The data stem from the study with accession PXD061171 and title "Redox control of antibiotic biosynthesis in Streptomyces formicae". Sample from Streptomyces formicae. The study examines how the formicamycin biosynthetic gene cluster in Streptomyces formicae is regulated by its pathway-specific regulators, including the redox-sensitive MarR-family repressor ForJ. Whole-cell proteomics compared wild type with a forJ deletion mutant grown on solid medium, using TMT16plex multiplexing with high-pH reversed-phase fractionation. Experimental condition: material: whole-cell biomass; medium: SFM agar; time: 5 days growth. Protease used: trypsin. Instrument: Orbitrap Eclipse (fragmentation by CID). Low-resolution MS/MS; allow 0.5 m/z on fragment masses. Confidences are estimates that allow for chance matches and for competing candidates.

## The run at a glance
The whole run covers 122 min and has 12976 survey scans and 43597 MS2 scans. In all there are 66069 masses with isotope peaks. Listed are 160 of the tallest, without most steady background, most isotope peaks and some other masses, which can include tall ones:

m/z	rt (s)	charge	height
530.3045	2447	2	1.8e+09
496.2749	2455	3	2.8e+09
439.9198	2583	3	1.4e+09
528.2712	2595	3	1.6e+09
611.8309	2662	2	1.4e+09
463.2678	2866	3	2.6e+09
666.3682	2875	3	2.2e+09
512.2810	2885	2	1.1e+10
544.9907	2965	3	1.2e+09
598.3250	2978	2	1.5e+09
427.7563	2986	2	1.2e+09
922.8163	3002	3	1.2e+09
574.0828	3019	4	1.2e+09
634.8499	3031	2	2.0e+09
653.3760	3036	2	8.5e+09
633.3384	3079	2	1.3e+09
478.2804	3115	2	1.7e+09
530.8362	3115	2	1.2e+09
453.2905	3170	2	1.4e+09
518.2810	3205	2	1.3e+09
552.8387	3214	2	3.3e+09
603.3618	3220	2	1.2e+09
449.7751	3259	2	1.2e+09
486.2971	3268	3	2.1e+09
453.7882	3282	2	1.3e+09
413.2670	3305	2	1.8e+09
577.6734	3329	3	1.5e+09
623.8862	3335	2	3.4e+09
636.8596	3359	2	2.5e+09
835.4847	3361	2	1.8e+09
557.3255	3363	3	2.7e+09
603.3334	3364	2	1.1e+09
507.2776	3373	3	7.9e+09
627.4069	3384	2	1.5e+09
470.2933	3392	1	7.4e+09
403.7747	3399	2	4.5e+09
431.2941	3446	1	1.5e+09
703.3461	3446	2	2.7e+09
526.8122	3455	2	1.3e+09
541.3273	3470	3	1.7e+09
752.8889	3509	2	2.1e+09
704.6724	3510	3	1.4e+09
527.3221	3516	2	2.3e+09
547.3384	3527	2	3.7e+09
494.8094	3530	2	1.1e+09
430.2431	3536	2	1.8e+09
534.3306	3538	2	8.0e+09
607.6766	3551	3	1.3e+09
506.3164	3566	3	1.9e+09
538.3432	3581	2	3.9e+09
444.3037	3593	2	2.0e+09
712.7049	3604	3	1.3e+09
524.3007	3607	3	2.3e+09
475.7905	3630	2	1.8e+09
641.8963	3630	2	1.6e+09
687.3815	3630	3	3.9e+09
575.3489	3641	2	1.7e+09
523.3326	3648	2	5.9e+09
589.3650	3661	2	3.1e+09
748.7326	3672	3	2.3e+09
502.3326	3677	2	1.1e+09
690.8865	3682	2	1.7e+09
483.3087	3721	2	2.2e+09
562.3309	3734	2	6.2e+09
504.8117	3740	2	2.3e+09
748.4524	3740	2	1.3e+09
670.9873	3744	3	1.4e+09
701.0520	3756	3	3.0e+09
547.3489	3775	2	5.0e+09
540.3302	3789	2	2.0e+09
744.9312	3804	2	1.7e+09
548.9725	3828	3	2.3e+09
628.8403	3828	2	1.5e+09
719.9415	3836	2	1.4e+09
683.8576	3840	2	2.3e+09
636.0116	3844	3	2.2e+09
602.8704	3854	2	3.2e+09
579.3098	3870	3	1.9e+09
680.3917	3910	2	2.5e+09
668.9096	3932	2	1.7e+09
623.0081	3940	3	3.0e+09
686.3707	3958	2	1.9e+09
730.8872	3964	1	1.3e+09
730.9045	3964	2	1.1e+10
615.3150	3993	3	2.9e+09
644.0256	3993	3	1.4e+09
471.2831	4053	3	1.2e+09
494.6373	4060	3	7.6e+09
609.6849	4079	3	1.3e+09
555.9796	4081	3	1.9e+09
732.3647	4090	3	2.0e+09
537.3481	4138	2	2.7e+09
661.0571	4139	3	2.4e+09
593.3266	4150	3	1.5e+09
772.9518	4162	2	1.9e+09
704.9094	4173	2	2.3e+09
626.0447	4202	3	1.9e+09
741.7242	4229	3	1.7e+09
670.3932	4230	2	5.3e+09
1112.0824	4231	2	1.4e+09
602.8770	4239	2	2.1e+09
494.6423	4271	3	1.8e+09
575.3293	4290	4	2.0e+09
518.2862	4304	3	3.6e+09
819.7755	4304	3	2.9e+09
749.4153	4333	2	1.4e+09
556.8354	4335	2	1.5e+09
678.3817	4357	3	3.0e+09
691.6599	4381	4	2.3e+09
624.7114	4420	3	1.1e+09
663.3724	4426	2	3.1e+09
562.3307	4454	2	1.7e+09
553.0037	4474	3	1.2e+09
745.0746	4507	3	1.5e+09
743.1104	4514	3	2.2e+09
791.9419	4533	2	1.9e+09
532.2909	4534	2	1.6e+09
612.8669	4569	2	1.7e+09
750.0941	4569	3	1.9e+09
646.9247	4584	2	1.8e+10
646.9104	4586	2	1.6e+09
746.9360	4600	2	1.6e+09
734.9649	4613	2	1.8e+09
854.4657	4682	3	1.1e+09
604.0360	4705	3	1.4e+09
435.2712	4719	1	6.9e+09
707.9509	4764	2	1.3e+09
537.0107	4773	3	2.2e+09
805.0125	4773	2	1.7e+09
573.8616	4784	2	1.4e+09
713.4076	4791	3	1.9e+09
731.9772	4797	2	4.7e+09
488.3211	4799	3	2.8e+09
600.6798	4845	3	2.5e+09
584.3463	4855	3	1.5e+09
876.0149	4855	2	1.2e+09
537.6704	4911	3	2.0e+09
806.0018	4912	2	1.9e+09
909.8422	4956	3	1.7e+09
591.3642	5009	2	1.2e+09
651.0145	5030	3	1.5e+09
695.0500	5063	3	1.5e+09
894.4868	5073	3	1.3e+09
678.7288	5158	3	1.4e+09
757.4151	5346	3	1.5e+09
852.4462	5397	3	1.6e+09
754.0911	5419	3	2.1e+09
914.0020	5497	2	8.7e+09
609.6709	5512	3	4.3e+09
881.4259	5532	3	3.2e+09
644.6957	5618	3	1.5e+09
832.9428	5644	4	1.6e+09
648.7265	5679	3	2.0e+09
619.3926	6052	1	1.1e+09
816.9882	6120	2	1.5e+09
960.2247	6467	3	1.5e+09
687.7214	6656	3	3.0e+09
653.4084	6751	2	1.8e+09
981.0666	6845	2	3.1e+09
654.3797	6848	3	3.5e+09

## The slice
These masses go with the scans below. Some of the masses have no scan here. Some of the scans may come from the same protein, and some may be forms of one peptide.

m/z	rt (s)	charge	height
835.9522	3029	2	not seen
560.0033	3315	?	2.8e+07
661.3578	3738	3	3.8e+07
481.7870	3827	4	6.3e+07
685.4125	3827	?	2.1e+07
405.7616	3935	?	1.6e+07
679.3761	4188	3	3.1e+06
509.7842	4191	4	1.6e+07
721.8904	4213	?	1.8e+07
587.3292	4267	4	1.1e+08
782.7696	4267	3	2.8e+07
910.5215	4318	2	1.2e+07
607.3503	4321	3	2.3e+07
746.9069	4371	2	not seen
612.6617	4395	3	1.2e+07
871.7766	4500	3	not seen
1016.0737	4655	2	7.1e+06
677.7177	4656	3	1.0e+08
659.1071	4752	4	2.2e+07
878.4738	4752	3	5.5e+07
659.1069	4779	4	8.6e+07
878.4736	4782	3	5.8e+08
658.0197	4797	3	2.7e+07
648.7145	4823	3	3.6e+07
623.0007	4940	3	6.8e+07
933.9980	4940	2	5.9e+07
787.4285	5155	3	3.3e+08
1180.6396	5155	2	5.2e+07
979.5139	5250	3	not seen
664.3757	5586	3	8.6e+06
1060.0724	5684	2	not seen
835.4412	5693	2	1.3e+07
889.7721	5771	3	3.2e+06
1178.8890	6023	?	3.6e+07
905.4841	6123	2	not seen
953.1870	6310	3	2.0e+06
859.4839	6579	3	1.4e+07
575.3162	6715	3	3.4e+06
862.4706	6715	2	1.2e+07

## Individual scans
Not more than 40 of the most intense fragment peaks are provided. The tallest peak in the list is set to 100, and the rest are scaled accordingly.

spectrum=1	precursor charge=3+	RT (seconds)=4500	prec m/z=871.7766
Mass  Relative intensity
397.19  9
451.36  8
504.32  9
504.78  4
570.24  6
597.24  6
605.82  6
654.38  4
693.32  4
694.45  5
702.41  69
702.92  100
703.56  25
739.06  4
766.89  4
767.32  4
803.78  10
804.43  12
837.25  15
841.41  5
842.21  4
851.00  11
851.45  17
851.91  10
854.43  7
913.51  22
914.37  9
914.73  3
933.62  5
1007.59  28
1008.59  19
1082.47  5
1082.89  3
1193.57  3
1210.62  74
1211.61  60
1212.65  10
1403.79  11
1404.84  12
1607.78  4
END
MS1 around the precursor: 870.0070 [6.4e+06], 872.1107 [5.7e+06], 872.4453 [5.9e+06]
Suggested sequence: (+304.21)-YGETGTPAEPPAMPTDGWK(+304.21) - firm
What each peak is:
1210.62,b9
702.41,y10^2
1211.61,b9+i
1007.59,y6
913.51,b6
1008.59,y6+i
1404.84,b11
851.00,y13^2
1403.79,y10
803.78,b13^2
504.32,y6^2
914.37,b6+i
451.36,y1
694.45,y3
766.89,y11^2

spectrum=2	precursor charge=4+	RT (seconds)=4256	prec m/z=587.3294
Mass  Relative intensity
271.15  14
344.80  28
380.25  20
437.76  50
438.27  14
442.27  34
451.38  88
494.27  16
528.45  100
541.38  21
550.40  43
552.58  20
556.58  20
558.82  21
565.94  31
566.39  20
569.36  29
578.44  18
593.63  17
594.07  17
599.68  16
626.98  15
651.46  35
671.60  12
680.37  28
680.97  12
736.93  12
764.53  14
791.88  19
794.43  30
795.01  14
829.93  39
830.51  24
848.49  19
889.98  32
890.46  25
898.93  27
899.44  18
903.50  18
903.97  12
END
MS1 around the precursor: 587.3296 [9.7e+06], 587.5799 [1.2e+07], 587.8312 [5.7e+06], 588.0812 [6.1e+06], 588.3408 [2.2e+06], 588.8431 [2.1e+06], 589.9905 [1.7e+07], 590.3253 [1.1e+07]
Suggested sequence: (+304.21)-HVFADIEAEHELTVK(+304.21) - firm
What each peak is:
528.45,b11^3
451.38,y1
437.76,b5^2
550.40,y2
829.93,y12^2
651.46,y3
442.27,b1
889.98,b13-H2O^2
565.94,b12^3
794.43,y11^2
680.37,y9^2
344.80,b3^2
898.93,b13^2
558.82,b7^2
541.38,b2
380.25,b4^2
848.49,b12^2
791.88,b11^2
903.50,y13^2
494.27,b6^2
764.53,y4
271.15,b2^2
736.93,y10^2

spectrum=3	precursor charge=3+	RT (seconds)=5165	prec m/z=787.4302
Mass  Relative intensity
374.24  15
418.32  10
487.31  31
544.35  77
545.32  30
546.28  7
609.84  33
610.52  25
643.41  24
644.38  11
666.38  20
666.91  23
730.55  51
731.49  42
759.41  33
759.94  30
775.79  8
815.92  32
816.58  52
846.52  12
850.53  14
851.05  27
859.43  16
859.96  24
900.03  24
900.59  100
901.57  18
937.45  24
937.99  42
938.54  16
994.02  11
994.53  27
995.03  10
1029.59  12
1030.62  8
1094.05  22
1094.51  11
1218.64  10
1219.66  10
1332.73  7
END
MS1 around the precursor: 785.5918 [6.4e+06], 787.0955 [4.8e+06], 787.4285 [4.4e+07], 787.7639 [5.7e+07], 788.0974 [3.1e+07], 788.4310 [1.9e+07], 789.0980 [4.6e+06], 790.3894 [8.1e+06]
Suggested sequence: (+304.21)-IQGGSVDQEIEGLSVGLQAR - firm
What each peak is:
900.59,y9
544.35,y5
730.55,y7
937.99,b16^2
609.84,b9^2
759.41,b12^2
815.92,b13^2
487.31,y4
545.32,y5+i
851.05,y16^2
994.53,b17^2
643.41,y6
900.03,b15-H2O^2
1094.05,b19^2
666.38,b10^2
901.57,y9+i
859.43,b14^2
374.24,y3
850.53,b14-H2O^2
1029.59,y10
846.52,b6
644.38,y6+i
1218.64,b9
418.32,b1
1030.62,y10+i

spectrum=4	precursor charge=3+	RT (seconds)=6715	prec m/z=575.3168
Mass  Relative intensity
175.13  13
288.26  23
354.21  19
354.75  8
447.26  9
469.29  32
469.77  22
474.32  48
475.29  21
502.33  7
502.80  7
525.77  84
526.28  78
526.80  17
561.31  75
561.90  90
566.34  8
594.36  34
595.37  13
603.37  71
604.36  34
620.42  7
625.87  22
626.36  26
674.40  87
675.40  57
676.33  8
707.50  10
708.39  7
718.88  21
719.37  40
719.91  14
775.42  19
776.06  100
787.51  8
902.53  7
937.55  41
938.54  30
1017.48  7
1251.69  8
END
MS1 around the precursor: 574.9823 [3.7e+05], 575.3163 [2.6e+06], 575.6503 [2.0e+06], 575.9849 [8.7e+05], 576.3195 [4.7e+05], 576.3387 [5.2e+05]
Suggested sequence: (+304.21)-AAFLDDLAEWLR - firm
What each peak is:
674.40,y5
525.77,b7^2
561.31,b8^2
603.37,y4
474.32,y3
937.55,b6
719.37,b10^2
594.36,b3
604.36,y4+i
469.29,b6^2
938.54,b6+i
288.26,y2
625.87,b9^2
354.21,b4^2
775.42,b11^2
595.37,b3+i
175.13,y1
707.50,b4
447.26,b2
787.51,y6
1017.48,y8
902.53,y7

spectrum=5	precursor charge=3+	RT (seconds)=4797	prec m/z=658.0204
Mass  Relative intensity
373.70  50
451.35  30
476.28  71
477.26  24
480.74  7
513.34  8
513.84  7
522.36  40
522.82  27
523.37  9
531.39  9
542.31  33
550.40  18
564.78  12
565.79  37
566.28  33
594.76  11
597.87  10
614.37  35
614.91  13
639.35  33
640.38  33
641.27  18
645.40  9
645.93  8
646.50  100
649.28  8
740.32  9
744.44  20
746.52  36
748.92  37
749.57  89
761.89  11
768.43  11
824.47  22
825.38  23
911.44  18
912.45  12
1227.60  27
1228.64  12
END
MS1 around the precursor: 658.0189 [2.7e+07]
Suggested sequence: (+304.21)-LINVDTTSGQYPFGR - firm
What each peak is:
476.28,y4
522.36,b7-H2O^2
565.79,b8-H2O^2
748.92,b11^2
639.35,y5
477.26,y4+i
824.47,y7
744.44,b4
911.44,y8
614.91,y11^2
912.45,y8+i
531.39,b2
645.40,b3
513.34,b2-H2O
480.74,b6^2

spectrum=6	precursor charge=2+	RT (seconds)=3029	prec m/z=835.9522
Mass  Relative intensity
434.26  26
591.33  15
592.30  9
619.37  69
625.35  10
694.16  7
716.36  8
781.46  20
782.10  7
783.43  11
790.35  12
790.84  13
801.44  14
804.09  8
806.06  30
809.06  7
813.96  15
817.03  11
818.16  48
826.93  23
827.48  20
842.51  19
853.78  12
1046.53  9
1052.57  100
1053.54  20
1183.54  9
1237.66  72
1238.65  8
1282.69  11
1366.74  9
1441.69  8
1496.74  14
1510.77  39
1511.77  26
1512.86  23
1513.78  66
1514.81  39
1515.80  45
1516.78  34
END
Suggested sequence: (+304.21)-EGQPIGC(+57.02)HVTLR - firm
What each peak is:
1052.57,y9
1237.66,y11
619.37,b3
434.26,b1
826.93,prec-H2O^2
1053.54,y9+i
842.51,y7
591.33,a3
801.44,a5
1496.74,b11
1282.69,b9
625.35,y5
1366.74,b10-NH3
1046.53,b7
1183.54,b8
716.36,b4
1238.65,y11+i

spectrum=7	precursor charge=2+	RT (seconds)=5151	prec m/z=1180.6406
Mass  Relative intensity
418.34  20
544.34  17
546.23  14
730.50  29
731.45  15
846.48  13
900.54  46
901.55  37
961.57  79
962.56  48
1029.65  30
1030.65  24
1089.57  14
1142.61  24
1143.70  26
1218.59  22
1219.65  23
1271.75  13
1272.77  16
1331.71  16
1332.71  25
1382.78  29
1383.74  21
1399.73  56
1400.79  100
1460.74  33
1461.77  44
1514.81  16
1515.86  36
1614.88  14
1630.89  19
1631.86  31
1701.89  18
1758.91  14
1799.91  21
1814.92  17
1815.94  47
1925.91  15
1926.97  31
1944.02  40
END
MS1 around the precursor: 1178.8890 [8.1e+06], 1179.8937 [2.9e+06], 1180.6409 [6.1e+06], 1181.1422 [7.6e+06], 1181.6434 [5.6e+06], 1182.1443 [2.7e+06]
The same neutral mass as scan 3, in a different charge state and at about the same time. Recurring here: scan 3's b1, b6, b9, y5, y9 and y10.
Suggested sequence: (+304.21)-IQGGSVDQEIEGLSVGLQAR - firm
What each peak is:
961.57,b7
1399.73,y13
962.56,b7+i
900.54,y9
1460.74,b11
1029.65,y10
1382.78,y13-NH3
730.50,y7 or b5-NH3
1142.61,y11
1030.65,y10+i
1218.59,b9
1799.91,b15-NH3
1383.74,y13-NH3+i
418.34,b1
1630.89,b13
544.34,y5
1814.92,y18
1331.71,b10
1514.81,y14
1925.91,y19-NH3
1089.57,b8
546.23,b2
846.48,b6
1271.75,y12

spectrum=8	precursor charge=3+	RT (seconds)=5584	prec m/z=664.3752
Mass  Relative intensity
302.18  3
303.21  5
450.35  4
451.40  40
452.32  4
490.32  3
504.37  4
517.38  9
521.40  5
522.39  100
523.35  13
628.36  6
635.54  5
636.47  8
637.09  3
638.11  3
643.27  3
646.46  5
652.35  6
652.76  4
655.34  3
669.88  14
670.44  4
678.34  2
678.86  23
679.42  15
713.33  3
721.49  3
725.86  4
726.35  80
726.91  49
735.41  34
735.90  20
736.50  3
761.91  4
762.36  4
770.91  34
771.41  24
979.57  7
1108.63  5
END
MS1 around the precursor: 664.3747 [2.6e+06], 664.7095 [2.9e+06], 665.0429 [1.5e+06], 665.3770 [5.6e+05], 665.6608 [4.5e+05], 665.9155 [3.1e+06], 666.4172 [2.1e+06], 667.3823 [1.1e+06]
Suggested sequence: (+304.21)-NFISNVEM(+15.99)TLAK(+304.21) - firm
What each peak is:
522.39,y2
726.35,b10-H2O^2
451.40,y1
770.91,b11^2
735.41,b10^2
678.86,b9^2
679.42,b3
669.88,b9-H2O^2
523.35,y2+i
979.57,b6
628.36,b8^2
1108.63,b7
635.54,y3
452.32,y1+i
761.91,b11-H2O^2
504.37,y2-H2O
713.33,y10^2
490.32,b6^2

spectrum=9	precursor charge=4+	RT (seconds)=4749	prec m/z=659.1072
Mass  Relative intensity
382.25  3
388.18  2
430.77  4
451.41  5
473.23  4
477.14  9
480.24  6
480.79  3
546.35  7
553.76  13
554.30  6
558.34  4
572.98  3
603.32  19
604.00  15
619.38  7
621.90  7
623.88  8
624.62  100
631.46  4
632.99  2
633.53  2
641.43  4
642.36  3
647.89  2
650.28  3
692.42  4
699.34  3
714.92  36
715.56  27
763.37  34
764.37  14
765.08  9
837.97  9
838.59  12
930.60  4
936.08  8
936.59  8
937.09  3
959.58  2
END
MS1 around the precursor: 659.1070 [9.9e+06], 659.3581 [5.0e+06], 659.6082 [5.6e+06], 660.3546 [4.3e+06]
Suggested sequence: (+304.21)-AGDSGAPVFVPIDTEIDGHK(+304.21) - good
What each peak is:
624.62,y14^3
714.92,y10^2
763.37,b6
603.32,b10^2
477.14,y10^3
837.97,y12^2
936.08,y14^2
451.41,y1
692.42,b5
959.58,b8

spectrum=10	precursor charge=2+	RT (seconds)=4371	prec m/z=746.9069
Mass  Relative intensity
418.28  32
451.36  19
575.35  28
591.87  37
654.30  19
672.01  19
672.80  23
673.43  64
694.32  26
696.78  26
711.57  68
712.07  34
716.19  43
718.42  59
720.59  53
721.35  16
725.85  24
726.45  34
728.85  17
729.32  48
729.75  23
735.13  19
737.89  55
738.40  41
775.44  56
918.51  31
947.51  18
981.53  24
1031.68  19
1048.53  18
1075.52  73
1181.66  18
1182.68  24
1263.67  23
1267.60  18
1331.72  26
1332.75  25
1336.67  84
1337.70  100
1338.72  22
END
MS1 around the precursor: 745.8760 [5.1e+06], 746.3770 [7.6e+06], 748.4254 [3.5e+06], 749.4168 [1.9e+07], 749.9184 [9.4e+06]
Suggested sequence: (+304.21)-IGAGDAELTWR - firm
What each peak is:
1075.52,y10
718.42,b5
775.44,y6
737.89,prec-H2O^2
418.28,b1
918.51,b7
575.35,y4
1031.68,b8
947.51,y8

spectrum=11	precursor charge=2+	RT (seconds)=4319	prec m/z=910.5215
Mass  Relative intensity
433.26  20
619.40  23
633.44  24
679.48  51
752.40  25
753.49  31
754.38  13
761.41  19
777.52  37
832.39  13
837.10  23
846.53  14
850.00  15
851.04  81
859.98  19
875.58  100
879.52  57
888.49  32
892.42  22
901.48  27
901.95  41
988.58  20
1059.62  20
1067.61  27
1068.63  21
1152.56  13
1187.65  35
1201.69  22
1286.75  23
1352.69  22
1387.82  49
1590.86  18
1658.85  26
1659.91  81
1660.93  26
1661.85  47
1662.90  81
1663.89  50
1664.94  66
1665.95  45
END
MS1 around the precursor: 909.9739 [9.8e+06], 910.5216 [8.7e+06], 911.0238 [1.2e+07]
Suggested sequence: (+304.21)-QTVQNLNVRPVFT - firm
What each peak is:
875.58,b5
851.04,b12^2
679.48,b9^2
1387.82,y12
901.95,prec-H2O^2
777.52,b11^2
1187.65,y10
633.44,b3
619.40,y5
1286.75,y11
1201.69,b8
433.26,b1
1059.62,y9
988.58,b6
761.41,b4
832.39,y7

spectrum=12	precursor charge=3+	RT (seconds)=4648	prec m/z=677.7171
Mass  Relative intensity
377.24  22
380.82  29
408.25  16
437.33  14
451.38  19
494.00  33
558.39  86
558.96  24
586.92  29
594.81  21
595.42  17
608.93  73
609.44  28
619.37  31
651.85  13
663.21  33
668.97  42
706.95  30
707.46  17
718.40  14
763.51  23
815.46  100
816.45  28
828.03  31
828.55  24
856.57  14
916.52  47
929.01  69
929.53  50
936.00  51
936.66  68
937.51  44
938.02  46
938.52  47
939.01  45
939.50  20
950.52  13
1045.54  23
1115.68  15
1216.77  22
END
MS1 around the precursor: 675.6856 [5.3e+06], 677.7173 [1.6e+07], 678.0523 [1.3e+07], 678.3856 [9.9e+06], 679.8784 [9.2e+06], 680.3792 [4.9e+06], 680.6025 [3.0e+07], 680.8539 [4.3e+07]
Suggested sequence: (+304.21)-RVAELLETPVIESDR - firm
What each peak is:
815.46,y7
558.39,b7^2
608.93,b8^2
929.01,b14^2
916.52,y8
494.00,b6^2
828.03,b12^2
619.37,y5
706.95,b10^2
380.82,b4^2
816.45,y7+i
763.51,b11^2
1045.54,y9
1216.77,b8
377.24,y3
408.25,y7^2
1115.68,b7
437.33,b5^2
718.40,y6
856.57,b5-NH3

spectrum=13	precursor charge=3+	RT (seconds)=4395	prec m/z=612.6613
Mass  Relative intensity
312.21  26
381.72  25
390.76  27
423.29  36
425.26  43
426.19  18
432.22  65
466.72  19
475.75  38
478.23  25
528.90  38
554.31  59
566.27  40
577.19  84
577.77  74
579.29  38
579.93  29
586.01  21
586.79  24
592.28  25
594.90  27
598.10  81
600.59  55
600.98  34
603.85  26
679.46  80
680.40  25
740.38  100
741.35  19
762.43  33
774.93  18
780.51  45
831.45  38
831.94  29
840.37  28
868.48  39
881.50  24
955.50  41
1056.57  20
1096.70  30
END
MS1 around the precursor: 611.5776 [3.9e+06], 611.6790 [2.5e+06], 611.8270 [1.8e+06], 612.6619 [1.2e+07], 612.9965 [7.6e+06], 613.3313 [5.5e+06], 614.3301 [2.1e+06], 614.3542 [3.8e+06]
Suggested sequence: (+304.21)-FGGITTSQWEIHR - firm
What each peak is:
740.38,y5
679.46,b4
554.31,y4
780.51,b5
425.26,y3
955.50,y7
566.27,b3
868.48,y6
831.45,b12^2
579.29,y9^2
528.90,y8^2
475.75,b7-H2O^2
1096.70,b8
390.76,b5^2
312.21,y2
680.40,b4+i
478.23,y7^2
881.50,b6
1056.57,y8
741.35,y5+i

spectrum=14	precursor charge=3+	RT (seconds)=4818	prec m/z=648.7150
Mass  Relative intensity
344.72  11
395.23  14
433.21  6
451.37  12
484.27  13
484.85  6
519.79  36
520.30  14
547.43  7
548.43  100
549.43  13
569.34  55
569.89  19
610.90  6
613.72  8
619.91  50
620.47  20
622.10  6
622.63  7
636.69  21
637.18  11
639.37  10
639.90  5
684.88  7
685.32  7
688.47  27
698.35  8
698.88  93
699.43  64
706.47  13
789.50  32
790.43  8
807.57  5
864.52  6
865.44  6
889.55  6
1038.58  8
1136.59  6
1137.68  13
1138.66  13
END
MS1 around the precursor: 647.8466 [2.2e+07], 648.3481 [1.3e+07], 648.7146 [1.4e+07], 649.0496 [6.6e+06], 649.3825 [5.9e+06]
Suggested sequence: (+304.21)-GLYTLDAVTGTPK(+304.21) - good
What each peak is:
548.43,y2
698.88,b11^2
569.34,b8^2
619.91,b9^2
519.79,b7^2
789.50,y5-H2O
688.47,y4-H2O
549.43,y2+i
1137.68,b8
706.47,y4
484.27,b6^2
451.37,y1
639.37,b10-H2O^2
790.43,y5-H2O+i
1038.58,b7
610.90,b9-H2O^2
889.55,y6-NH3
433.21,y1-H2O
807.57,y5

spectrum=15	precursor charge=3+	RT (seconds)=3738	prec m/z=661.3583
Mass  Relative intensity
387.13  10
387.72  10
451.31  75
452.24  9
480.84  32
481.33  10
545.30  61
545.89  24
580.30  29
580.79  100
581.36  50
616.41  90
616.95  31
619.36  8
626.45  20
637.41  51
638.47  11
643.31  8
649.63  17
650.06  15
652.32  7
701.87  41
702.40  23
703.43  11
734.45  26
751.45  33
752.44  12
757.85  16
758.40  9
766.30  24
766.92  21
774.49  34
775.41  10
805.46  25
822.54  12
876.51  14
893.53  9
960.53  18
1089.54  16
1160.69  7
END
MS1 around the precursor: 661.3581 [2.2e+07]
Suggested sequence: (+304.21)-GGGVQAWEAANGEK(+304.21) - firm
What each peak is:
580.79,b9^2
616.41,b10^2
451.31,y1
545.30,b8^2
637.41,y3
701.87,b12^2
774.49,b6
751.45,y4
480.84,b7^2
580.30,y2
734.45,y4-NH3
805.46,y5-NH3
766.30,b13^2
960.53,b7
1089.54,b8
876.51,y6-NH3
752.44,y4+i
822.54,y5
638.47,y3+i
775.41,b6+i
452.24,y1+i
893.53,y6
619.36,y3-H2O
1160.69,b9

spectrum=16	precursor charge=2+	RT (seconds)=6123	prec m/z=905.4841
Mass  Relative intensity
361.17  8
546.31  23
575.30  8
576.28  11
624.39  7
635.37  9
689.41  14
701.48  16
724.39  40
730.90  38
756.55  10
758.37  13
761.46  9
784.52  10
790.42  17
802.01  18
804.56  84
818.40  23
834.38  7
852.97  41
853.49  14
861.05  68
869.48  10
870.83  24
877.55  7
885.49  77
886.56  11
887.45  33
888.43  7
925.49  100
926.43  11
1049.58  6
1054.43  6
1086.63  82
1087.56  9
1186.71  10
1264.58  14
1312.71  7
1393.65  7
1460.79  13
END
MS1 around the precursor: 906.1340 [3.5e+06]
Suggested sequence: (+304.21)-LVEDPDLPNYFLA - fair
What each peak is:
1086.63,b7
724.39,y6
1460.79,b10
761.46,b4
1087.56,b7+i
1049.58,y9

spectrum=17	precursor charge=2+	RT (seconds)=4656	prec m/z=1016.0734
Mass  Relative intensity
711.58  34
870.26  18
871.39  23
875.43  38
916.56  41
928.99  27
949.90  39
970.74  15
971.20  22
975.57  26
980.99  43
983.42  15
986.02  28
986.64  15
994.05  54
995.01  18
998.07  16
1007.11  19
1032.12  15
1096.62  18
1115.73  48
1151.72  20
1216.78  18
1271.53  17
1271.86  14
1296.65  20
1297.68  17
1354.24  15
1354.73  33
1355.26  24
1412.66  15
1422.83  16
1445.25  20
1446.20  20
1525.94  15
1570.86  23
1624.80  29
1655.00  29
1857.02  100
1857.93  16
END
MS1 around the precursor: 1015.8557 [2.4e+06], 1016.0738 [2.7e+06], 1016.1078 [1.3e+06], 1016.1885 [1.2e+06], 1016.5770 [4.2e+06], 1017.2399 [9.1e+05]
Same neutral mass as scan 12, in a different charge state and at about the same time. Shared peaks include scan 12's b7, b8 and y8.
Suggested sequence: (+304.21)-RVAELLETPVIESDR - firm
What each peak is:
1857.02,b14
1115.73,b7
916.56,y8
1655.00,b12
1570.86,y14
1007.11,prec-H2O^2
1216.78,b8
1857.93,b14+i
986.64,b6
1525.94,b11
1271.86,y11

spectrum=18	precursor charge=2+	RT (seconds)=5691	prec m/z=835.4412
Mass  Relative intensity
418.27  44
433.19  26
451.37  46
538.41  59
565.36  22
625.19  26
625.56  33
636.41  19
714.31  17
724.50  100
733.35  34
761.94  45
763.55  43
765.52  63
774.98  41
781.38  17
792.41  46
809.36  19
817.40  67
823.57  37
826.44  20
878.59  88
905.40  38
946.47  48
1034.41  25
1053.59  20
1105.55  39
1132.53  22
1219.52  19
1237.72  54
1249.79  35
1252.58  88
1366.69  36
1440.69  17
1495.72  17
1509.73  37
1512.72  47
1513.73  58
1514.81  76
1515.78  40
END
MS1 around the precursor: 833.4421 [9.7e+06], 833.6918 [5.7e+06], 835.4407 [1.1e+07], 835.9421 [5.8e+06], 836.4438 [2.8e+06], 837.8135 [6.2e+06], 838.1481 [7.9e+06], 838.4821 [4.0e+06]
Suggested sequence: (+304.21)-LFAELPFDEER - firm
What each peak is:
878.59,b5
1252.58,y10
765.52,b4
1237.72,b8
792.41,y6
418.27,b1
1105.55,y9
905.40,y7
1366.69,b9
433.19,y3
1034.41,y8
565.36,b2
826.44,prec-H2O^2
636.41,b3
1495.72,b10

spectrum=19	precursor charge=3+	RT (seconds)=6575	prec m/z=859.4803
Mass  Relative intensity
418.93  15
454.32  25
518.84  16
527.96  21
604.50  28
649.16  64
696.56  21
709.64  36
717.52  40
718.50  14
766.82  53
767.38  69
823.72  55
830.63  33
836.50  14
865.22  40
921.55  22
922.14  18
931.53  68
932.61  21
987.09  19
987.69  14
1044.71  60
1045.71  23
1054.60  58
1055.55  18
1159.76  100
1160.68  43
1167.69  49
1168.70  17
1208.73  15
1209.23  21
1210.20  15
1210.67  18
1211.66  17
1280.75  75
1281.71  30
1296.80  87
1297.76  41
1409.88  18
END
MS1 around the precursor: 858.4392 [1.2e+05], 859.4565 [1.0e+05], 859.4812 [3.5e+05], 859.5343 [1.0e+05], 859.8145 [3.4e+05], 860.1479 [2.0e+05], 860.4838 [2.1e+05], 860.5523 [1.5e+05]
Suggested sequence: (+304.21)-DYLGTAELLHDLTLIQTSLR - firm
What each peak is:
1159.76,y10
1296.80,y11
1280.75,b9
767.38,b11^2
931.53,y8
649.16,y11^2
1044.71,y9
1054.60,b7
823.72,b12^2
1167.69,b8
1160.68,y10+i
1297.76,y11+i
865.22,b13-H2O^2
717.52,y6
709.64,b10^2
830.63,y7
1281.71,b9+i
604.50,y5
1045.71,y9+i
921.55,b14-H2O^2
696.56,b3 or y12-H2O^2
932.61,y8+i
527.96,b7^2
987.09,b15^2
1409.88,y12
1055.55,b7+i
1168.70,b8+i
718.50,y6+i
836.50,b5-H2O

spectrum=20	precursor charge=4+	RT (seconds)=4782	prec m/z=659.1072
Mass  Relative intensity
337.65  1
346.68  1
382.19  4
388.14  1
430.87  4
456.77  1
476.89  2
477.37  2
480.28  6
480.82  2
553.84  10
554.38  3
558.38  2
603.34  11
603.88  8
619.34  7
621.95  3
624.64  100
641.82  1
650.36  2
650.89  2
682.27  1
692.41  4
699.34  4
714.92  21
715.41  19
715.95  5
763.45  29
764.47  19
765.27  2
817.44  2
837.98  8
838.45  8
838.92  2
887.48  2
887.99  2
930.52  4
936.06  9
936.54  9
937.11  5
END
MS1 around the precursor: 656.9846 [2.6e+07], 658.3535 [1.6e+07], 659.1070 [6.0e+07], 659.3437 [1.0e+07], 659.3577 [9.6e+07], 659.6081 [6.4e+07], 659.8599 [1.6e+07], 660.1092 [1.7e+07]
The same precursor as scan 9. The peaks in common include that scan's b5, b6, b10^2, y10^2, y12^2, y14^2 and y14^3.
Suggested sequence: (+304.21)-AGDSGAPVFVPIDTEIDGHK(+304.21) - good
What each peak is:
624.64,y14^3
763.45,b6
714.92,y10^2
603.34,b10^2
553.84,b9^2
936.06,y14^2
838.45,y12^2
692.41,b5
887.48,y13^2

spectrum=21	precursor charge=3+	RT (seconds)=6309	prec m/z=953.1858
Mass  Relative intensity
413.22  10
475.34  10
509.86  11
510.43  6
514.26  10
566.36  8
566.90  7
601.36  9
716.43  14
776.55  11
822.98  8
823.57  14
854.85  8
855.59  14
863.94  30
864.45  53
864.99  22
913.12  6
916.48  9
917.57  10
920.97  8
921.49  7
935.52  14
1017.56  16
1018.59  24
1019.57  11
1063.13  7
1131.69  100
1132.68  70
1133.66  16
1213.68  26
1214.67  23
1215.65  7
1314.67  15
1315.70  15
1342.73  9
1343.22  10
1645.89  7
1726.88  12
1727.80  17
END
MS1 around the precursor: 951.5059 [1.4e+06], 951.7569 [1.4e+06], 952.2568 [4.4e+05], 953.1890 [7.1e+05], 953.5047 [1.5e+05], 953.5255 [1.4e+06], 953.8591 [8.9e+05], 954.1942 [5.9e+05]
Suggested sequence: (+304.21)-AVPFGLEIPWETPVTSIDGQQLR - good
What each peak is:
1131.69,b8
1132.68,b8+i
863.94,y15^2
1213.68,y11
1018.59,b7
1214.67,y11+i
1017.56,y9
1314.67,y12
1315.70,y12+i
716.43,y6
1726.88,y15
776.55,b5
1019.57,b7+i
475.34,b2
916.48,y8
601.36,y5
822.98,b12^2
566.36,b8^2
854.85,y15-H2O^2
921.49,b14^2

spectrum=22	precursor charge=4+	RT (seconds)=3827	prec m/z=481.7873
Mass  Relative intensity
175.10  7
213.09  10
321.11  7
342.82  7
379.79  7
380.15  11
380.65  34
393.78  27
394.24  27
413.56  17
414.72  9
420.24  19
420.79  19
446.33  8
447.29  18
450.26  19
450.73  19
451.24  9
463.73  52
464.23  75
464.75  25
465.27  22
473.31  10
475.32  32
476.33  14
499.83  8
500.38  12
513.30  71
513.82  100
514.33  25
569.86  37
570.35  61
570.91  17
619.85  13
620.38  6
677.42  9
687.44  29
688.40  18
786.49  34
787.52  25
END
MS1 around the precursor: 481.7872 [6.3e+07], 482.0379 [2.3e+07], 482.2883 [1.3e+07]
Suggested sequence: (+304.21)-GIPDVLVSGHHGK(+304.21) - firm
What each peak is:
464.23,y6^2
513.30,y7^2
569.86,y8^2
786.49,b5
380.65,y8^3
475.32,b2
687.44,b4
420.24,y5^2
450.26,b6^2
447.29,a2
413.56,y9^3
619.85,y9^2
499.83,b7^2
342.82,y7^3

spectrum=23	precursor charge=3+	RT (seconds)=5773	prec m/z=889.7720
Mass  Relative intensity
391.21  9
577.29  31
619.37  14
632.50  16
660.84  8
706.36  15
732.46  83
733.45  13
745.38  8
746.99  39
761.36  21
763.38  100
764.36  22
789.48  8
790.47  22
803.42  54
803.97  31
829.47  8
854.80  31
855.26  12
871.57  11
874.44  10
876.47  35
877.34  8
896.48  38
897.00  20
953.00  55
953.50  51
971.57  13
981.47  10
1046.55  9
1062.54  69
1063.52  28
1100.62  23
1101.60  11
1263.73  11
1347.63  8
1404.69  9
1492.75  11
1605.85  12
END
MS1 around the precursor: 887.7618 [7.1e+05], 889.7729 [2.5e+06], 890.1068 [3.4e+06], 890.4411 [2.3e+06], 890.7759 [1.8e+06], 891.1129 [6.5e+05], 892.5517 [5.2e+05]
Suggested sequence: (+304.21)-GWALPAAEYGGDIWLGEGETDR - firm
What each peak is:
763.38,y7
732.46,b4
1062.54,y9
953.00,b15^2
803.42,b13^2
746.99,b12^2
896.48,b14^2
876.47,y8
577.29,y5
1063.52,y9+i
1100.62,b8
764.36,y7+i
632.50,b9^2
706.36,y6
619.37,b3
971.57,b7
733.45,b4+i
1605.85,b13
1101.60,b8+i
1492.75,b12
1263.73,b9
981.47,b16^2
1404.69,y13
391.21,y3
829.47,b5
660.84,b10^2
1347.63,y12
877.34,y8+i
745.38,y7-H2O

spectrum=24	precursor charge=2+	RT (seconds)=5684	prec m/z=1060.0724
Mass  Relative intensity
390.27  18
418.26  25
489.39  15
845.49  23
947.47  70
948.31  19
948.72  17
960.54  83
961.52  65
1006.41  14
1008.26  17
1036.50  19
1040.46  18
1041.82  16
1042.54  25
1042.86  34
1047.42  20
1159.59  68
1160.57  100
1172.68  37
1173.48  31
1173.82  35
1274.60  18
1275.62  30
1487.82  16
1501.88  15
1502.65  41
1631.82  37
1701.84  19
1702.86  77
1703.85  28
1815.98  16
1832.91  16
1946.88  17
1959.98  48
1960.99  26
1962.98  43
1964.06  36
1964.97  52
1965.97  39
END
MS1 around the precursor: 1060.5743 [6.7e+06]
Suggested sequence: (+304.21)-LAENIDLVWQTDELR - firm
What each peak is:
960.54,b6
1702.86,b12
947.47,y7
1159.59,y9
961.52,b6+i
1172.68,b8
1173.48,b8+i
1703.85,b12+i
418.26,b1
845.49,b5
1701.84,y14
948.31,y7+i
1274.60,y10
390.27,a1
1501.88,y12
489.39,b2

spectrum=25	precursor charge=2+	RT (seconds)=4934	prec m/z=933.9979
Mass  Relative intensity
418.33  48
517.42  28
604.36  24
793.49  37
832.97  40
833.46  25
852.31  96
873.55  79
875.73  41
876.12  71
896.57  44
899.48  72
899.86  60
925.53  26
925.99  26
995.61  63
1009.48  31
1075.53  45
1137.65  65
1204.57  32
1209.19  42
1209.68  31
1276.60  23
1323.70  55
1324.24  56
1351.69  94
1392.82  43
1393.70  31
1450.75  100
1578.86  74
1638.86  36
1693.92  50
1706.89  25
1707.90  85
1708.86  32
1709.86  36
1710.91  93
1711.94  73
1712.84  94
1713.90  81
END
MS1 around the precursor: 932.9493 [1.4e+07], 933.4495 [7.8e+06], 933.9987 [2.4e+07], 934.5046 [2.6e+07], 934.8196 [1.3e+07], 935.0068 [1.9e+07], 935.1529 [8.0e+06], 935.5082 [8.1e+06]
Suggested sequence: (+304.21)-GLNQVELSFVADDR - tentative
What each peak is:
1392.82,y12
1393.70,y12+i
517.42,y9-H2O^2

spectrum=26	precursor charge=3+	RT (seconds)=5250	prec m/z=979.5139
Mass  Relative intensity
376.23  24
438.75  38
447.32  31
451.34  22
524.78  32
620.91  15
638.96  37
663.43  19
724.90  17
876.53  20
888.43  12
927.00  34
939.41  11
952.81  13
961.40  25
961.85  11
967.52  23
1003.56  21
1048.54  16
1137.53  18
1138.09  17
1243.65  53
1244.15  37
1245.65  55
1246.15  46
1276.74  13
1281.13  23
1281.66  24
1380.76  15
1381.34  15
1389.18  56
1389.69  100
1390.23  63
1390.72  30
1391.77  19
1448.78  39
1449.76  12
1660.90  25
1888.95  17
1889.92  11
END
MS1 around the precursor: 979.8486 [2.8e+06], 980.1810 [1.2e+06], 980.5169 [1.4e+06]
Suggested sequence: (+304.21)-AAPC(+57.02)LADATTLVGDLDGDGRPDK(+304.21) - firm
What each peak is:
1389.69,b11
1245.65,y21^2
1243.65,b22^2
1448.78,y11
438.75,y5^2
638.96,y9^2 or b10^2
524.78,y7^2
447.32,b2
1660.90,y13 or b14
376.23,b1
967.52,y16^2
1281.13,y22^2
451.34,y1
1003.56,b7
876.53,y5
1391.77,y10
663.43,y3
1137.53,b20^2
1888.95,b16
724.90,y11^2
1048.54,y7
1276.74,y9
888.43,b6
1449.76,y11+i
1889.92,b16+i

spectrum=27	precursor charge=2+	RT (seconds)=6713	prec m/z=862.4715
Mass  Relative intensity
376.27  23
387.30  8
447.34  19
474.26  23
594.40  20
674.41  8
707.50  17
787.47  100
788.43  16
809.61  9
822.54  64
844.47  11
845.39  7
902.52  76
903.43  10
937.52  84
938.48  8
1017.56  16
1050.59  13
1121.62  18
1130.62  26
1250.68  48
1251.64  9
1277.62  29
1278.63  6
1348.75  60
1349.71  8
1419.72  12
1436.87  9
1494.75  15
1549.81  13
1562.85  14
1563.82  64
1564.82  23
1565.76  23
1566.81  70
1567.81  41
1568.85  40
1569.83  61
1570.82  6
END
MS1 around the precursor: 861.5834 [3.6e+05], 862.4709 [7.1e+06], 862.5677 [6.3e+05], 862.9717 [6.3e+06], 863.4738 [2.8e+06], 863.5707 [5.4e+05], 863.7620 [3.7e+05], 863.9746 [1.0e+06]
The same neutral mass as scan 4, in a different charge state and at about the same time. Shared peaks include scan 4's b3, b4, b6, y3, y5, y6, y7 and y8.
Suggested sequence: (+304.21)-AAFLDDLAEWLR - firm
What each peak is:
787.47,y6
937.52,b6
902.52,y7
822.54,b5
1348.75,y11
1250.68,b9
1277.62,y10
1130.62,y9
474.26,y3
376.27,b1
594.40,b3
447.34,b2
1121.62,b8
707.50,b4
1017.56,y8
788.43,y6+i
1050.59,b7
1549.81,b11
903.43,y7+i
1251.64,b9+i
1436.87,b10
1349.71,y11+i
938.48,b6+i
674.41,y5
1278.63,y10+i

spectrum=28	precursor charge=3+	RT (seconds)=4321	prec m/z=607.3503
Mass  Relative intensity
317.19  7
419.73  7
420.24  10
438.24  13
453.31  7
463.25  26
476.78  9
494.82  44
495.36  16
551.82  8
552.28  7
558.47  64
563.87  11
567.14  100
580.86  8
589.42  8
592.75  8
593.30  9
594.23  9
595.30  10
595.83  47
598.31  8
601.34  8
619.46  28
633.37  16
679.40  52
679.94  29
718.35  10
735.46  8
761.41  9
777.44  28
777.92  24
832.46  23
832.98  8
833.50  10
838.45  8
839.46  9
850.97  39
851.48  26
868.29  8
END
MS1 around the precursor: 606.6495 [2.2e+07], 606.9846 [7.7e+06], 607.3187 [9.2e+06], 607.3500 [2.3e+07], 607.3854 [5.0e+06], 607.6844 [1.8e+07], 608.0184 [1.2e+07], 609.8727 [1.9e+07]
The same neutral mass as scan 11, in a different charge state and at about the same time. Recurring here: that scan's b3, b4, b9^2, b11^2, b12^2, y5 and y7.
Suggested sequence: (+304.21)-QTVQNLNVRPVFT - firm
What each peak is:
679.40,b9^2
494.82,b6^2
850.97,b12^2
619.46,y5
777.44,b11^2
463.25,y4
832.46,y7
633.37,b3
718.35,y6
761.41,b4
551.82,b7^2
317.19,b3^2

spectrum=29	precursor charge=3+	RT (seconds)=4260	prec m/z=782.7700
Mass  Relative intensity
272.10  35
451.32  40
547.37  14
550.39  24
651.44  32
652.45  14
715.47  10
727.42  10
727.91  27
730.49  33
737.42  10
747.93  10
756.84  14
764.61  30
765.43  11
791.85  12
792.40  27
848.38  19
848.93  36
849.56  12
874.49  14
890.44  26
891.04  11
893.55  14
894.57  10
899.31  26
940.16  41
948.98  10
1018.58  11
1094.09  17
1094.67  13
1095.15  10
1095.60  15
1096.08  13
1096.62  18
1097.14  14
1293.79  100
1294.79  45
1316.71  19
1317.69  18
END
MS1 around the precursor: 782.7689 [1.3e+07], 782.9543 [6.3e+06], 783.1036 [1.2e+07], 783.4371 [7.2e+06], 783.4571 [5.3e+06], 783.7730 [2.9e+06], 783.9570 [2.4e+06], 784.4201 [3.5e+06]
The same neutral mass as scan 2, at another charge and at about the same time. Shared peaks include scan 2's b11^2, b12^2, b13^2, y1, y2, y3 and y4.
Suggested sequence: (+304.21)-HVFADIEAEHELTVK(+304.21) - firm
What each peak is:
451.32,y1
848.93,b12^2
651.44,y3
764.61,y4
899.31,b13^2
550.39,y2
1316.71,b9
1317.69,b9+i
874.49,b5
652.45,y3+i
893.55,y5
791.85,b11^2
765.43,y4+i
948.98,b14^2
727.42,b10^2

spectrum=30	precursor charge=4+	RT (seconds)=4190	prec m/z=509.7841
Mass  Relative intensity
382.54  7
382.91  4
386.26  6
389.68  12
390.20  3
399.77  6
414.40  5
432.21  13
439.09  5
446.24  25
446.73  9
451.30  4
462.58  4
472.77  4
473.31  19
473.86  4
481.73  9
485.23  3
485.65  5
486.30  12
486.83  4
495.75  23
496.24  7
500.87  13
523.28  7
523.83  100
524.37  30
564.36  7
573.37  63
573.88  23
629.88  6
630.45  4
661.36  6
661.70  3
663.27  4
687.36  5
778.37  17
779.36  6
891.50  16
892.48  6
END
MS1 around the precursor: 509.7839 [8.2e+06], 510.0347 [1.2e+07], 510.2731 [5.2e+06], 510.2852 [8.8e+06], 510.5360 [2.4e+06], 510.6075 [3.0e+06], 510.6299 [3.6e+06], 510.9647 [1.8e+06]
Suggested sequence: IEHGPEDLVTFHPIK(+304.21) - firm
What each peak is:
523.83,y6^2
573.37,y7^2
446.24,b8^2
495.75,b9^2
473.31,y5^2
778.37,b7
891.50,b8
389.68,b7^2
564.36,y2
629.88,y8^2
779.36,b7+i
892.48,b8+i
661.36,y3
687.36,y9^2
451.30,y1
663.27,b6

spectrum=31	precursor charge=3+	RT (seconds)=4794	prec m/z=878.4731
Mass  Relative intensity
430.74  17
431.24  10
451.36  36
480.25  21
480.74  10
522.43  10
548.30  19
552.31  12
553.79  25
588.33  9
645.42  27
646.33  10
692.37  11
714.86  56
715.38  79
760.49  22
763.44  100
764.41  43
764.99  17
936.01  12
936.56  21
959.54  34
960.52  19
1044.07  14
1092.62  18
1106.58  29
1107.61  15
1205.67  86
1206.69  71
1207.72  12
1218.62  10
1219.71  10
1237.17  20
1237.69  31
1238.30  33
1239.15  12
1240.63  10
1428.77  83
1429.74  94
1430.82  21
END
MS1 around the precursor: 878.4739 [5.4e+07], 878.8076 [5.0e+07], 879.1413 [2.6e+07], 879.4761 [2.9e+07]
The same neutral mass as scan 9, in a different charge state. Recurring here: scan 9's b5, b6, b8, y1, y10^2 and y14^2.
Suggested sequence: (+304.21)-AGDSGAPVFVPIDTEIDGHK(+304.21) - firm
What each peak is:
763.44,b6
1205.67,b10
1428.77,y10
715.38,y10^2
1206.69,b10+i
451.36,y1
959.54,b8
1106.58,b9
645.42,y3
760.49,y4
480.25,b8^2
960.52,b8+i
548.30,b3
430.74,b7^2
1107.61,b9+i
552.31,y7^2
936.01,y14^2
692.37,b5
646.33,y3+i
1218.62,y8
588.33,y2

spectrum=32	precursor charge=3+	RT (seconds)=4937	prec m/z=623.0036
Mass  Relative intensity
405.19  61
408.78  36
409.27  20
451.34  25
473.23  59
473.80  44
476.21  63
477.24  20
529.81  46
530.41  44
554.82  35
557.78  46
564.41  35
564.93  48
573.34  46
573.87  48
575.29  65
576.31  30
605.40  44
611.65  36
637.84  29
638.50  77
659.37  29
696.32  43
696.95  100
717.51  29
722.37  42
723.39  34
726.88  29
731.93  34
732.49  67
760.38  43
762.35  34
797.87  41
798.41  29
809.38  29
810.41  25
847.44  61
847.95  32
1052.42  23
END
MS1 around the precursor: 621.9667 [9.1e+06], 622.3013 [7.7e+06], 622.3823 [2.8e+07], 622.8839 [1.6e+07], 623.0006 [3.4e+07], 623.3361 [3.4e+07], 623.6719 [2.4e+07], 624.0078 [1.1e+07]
Suggested sequence: (+304.21)-GLNQVELSFVADDR - firm
What each peak is:
575.29,y5
476.21,y4
405.19,y3
847.44,b13^2
573.34,b8^2
529.81,b7^2
696.32,b10^2
722.37,y6
731.93,b11^2
576.31,y5+i
637.84,b9-H2O^2
809.38,y7
798.41,b5-H2O
717.51,b4
477.24,y4+i

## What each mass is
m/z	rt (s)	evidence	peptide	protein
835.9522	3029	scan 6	(+304.21)-EGQPIGC(+57.02)HVTLR	rplE
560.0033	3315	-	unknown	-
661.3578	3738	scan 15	(+304.21)-GGGVQAWEAANGEK(+304.21)	Serine/threonine-protein kinase AfsK (A0A291QAN7)
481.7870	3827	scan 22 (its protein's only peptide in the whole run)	(+304.21)-GIPDVLVSGHHGK(+304.21)	trmD (rests on one peptide)
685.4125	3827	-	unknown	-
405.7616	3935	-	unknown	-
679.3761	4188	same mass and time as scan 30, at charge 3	IEHGPEDLVTFHPIK(+304.21)	Streptogrisin-C (Serine protease C) (SGPC) (A0A291Q2M1)
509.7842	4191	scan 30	IEHGPEDLVTFHPIK(+304.21)	Streptogrisin-C (Serine protease C) (SGPC) (A0A291Q2M1)
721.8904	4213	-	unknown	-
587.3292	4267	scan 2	(+304.21)-HVFADIEAEHELTVK(+304.21)	ppc
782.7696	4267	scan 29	(+304.21)-HVFADIEAEHELTVK(+304.21)	ppc
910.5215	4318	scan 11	(+304.21)-QTVQNLNVRPVFT	ppc
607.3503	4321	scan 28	(+304.21)-QTVQNLNVRPVFT	ppc
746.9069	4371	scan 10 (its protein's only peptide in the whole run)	(+304.21)-IGAGDAELTWR	Peptidase S8 and S53, subtilisin, kexin, sedolisin (A0A291QIX2) (rests on one peptide)
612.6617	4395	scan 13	(+304.21)-FGGITTSQWEIHR	ppc
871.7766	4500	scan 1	(+304.21)-YGETGTPAEPPAMPTDGWK(+304.21)	VCBS repeat-containing protein (A0A291QMH7)
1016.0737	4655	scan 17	(+304.21)-RVAELLETPVIESDR	ppc
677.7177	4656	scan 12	(+304.21)-RVAELLETPVIESDR	ppc
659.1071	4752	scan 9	(+304.21)-AGDSGAPVFVPIDTEIDGHK(+304.21)	Streptogrisin-C (Serine protease C) (SGPC) (A0A291Q2M1)
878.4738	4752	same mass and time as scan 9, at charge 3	(+304.21)-AGDSGAPVFVPIDTEIDGHK(+304.21)	Streptogrisin-C (Serine protease C) (SGPC) (A0A291Q2M1)
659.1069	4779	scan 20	(+304.21)-AGDSGAPVFVPIDTEIDGHK(+304.21)	Streptogrisin-C (Serine protease C) (SGPC) (A0A291Q2M1)
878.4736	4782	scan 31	(+304.21)-AGDSGAPVFVPIDTEIDGHK(+304.21)	Streptogrisin-C (Serine protease C) (SGPC) (A0A291Q2M1)
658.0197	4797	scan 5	(+304.21)-LINVDTTSGQYPFGR	Streptogrisin-C (Serine protease C) (SGPC) (A0A291Q2M1)
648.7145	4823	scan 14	(+304.21)-GLYTLDAVTGTPK(+304.21)	Serine/threonine-protein kinase AfsK (A0A291QAN7)
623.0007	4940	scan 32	(+304.21)-GLNQVELSFVADDR	Putative sporulation-control protein (A0A291Q5K7)
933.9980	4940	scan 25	(+304.21)-GLNQVELSFVADDR (uncertain)	Putative sporulation-control protein (A0A291Q5K7), if the peptide is right
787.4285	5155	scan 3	(+304.21)-IQGGSVDQEIEGLSVGLQAR	Putative sporulation-control protein (A0A291Q5K7)
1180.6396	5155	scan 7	(+304.21)-IQGGSVDQEIEGLSVGLQAR	Putative sporulation-control protein (A0A291Q5K7)
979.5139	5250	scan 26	(+304.21)-AAPC(+57.02)LADATTLVGDLDGDGRPDK(+304.21)	VCBS repeat-containing protein (A0A291QMH7)
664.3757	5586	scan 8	(+304.21)-NFISNVEM(+15.99)TLAK(+304.21)	ppc
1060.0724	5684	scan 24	(+304.21)-LAENIDLVWQTDELR	ppc
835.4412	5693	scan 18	(+304.21)-LFAELPFDEER	Acetylornithine deacetylase/Succinyl-diaminopimelate desuccinylase-related deacylase (A0A291QFT8)
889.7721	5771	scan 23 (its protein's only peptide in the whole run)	(+304.21)-GWALPAAEYGGDIWLGEGETDR	Cobalt-precorrin-6y C5-methyltransferase (A0A291Q3S9) (rests on one peptide)
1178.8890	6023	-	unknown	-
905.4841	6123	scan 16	(+304.21)-LVEDPDLPNYFLA (uncertain)	ppc, if the peptide is right
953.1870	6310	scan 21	(+304.21)-AVPFGLEIPWETPVTSIDGQQLR	Putative sporulation-control protein (A0A291Q5K7)
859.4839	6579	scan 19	(+304.21)-DYLGTAELLHDLTLIQTSLR	ppc
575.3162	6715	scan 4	(+304.21)-AAFLDDLAEWLR	Acetylornithine deacetylase/Succinyl-diaminopimelate desuccinylase-related deacylase (A0A291QFT8)
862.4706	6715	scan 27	(+304.21)-AAFLDDLAEWLR	Acetylornithine deacetylase/Succinyl-diaminopimelate desuccinylase-related deacylase (A0A291QFT8)

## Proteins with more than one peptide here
- Scans 1 and 26: 2 peptides of VCBS repeat-containing protein (KY5_8032c, A0A291QMH7). These scans cover residues 48-70 and 223-241 of its 248 residues.
- Scans 2, 8, 11, 12, 13, 17, 19, 24, 28 and 29: 7 peptides of Phosphoenolpyruvate carboxylase (ppc, A0A291Q9V6). These scans cover residues 129-141, 158-172, 179-193, 359-378, 576-588, 796-807 and 827-841 of its 917 residues. Scan 16 may belong here too.
- Scans 3, 7, 21 and 32: 3 peptides of Putative sporulation-control protein (KY5_1696, A0A291Q5K7). These scans cover residues 38-57, 91-113 and 192-205 of its 260 residues. Scan 25 may belong here too.
- Scans 4, 18 and 27: 2 peptides of Acetylornithine deacetylase/Succinyl-diaminopimelate desuccinylase-related deacylase (KY5_5305, A0A291QFT8). These scans cover residues 25-36 and 276-286 of its 474 residues.
- Scans 5, 9, 20, 30 and 31: 3 peptides of Streptogrisin-C (Serine protease C) (SGPC) (KY5_0717, A0A291Q2M1). These scans cover residues 80-94, 200-219 and 236-250 of its 284 residues.
- Scans 14 and 15: 2 peptides of Serine/threonine-protein kinase AfsK (KY5_3525c, A0A291QAN7). These scans cover residues 514-527 and 690-702 of its 786 residues.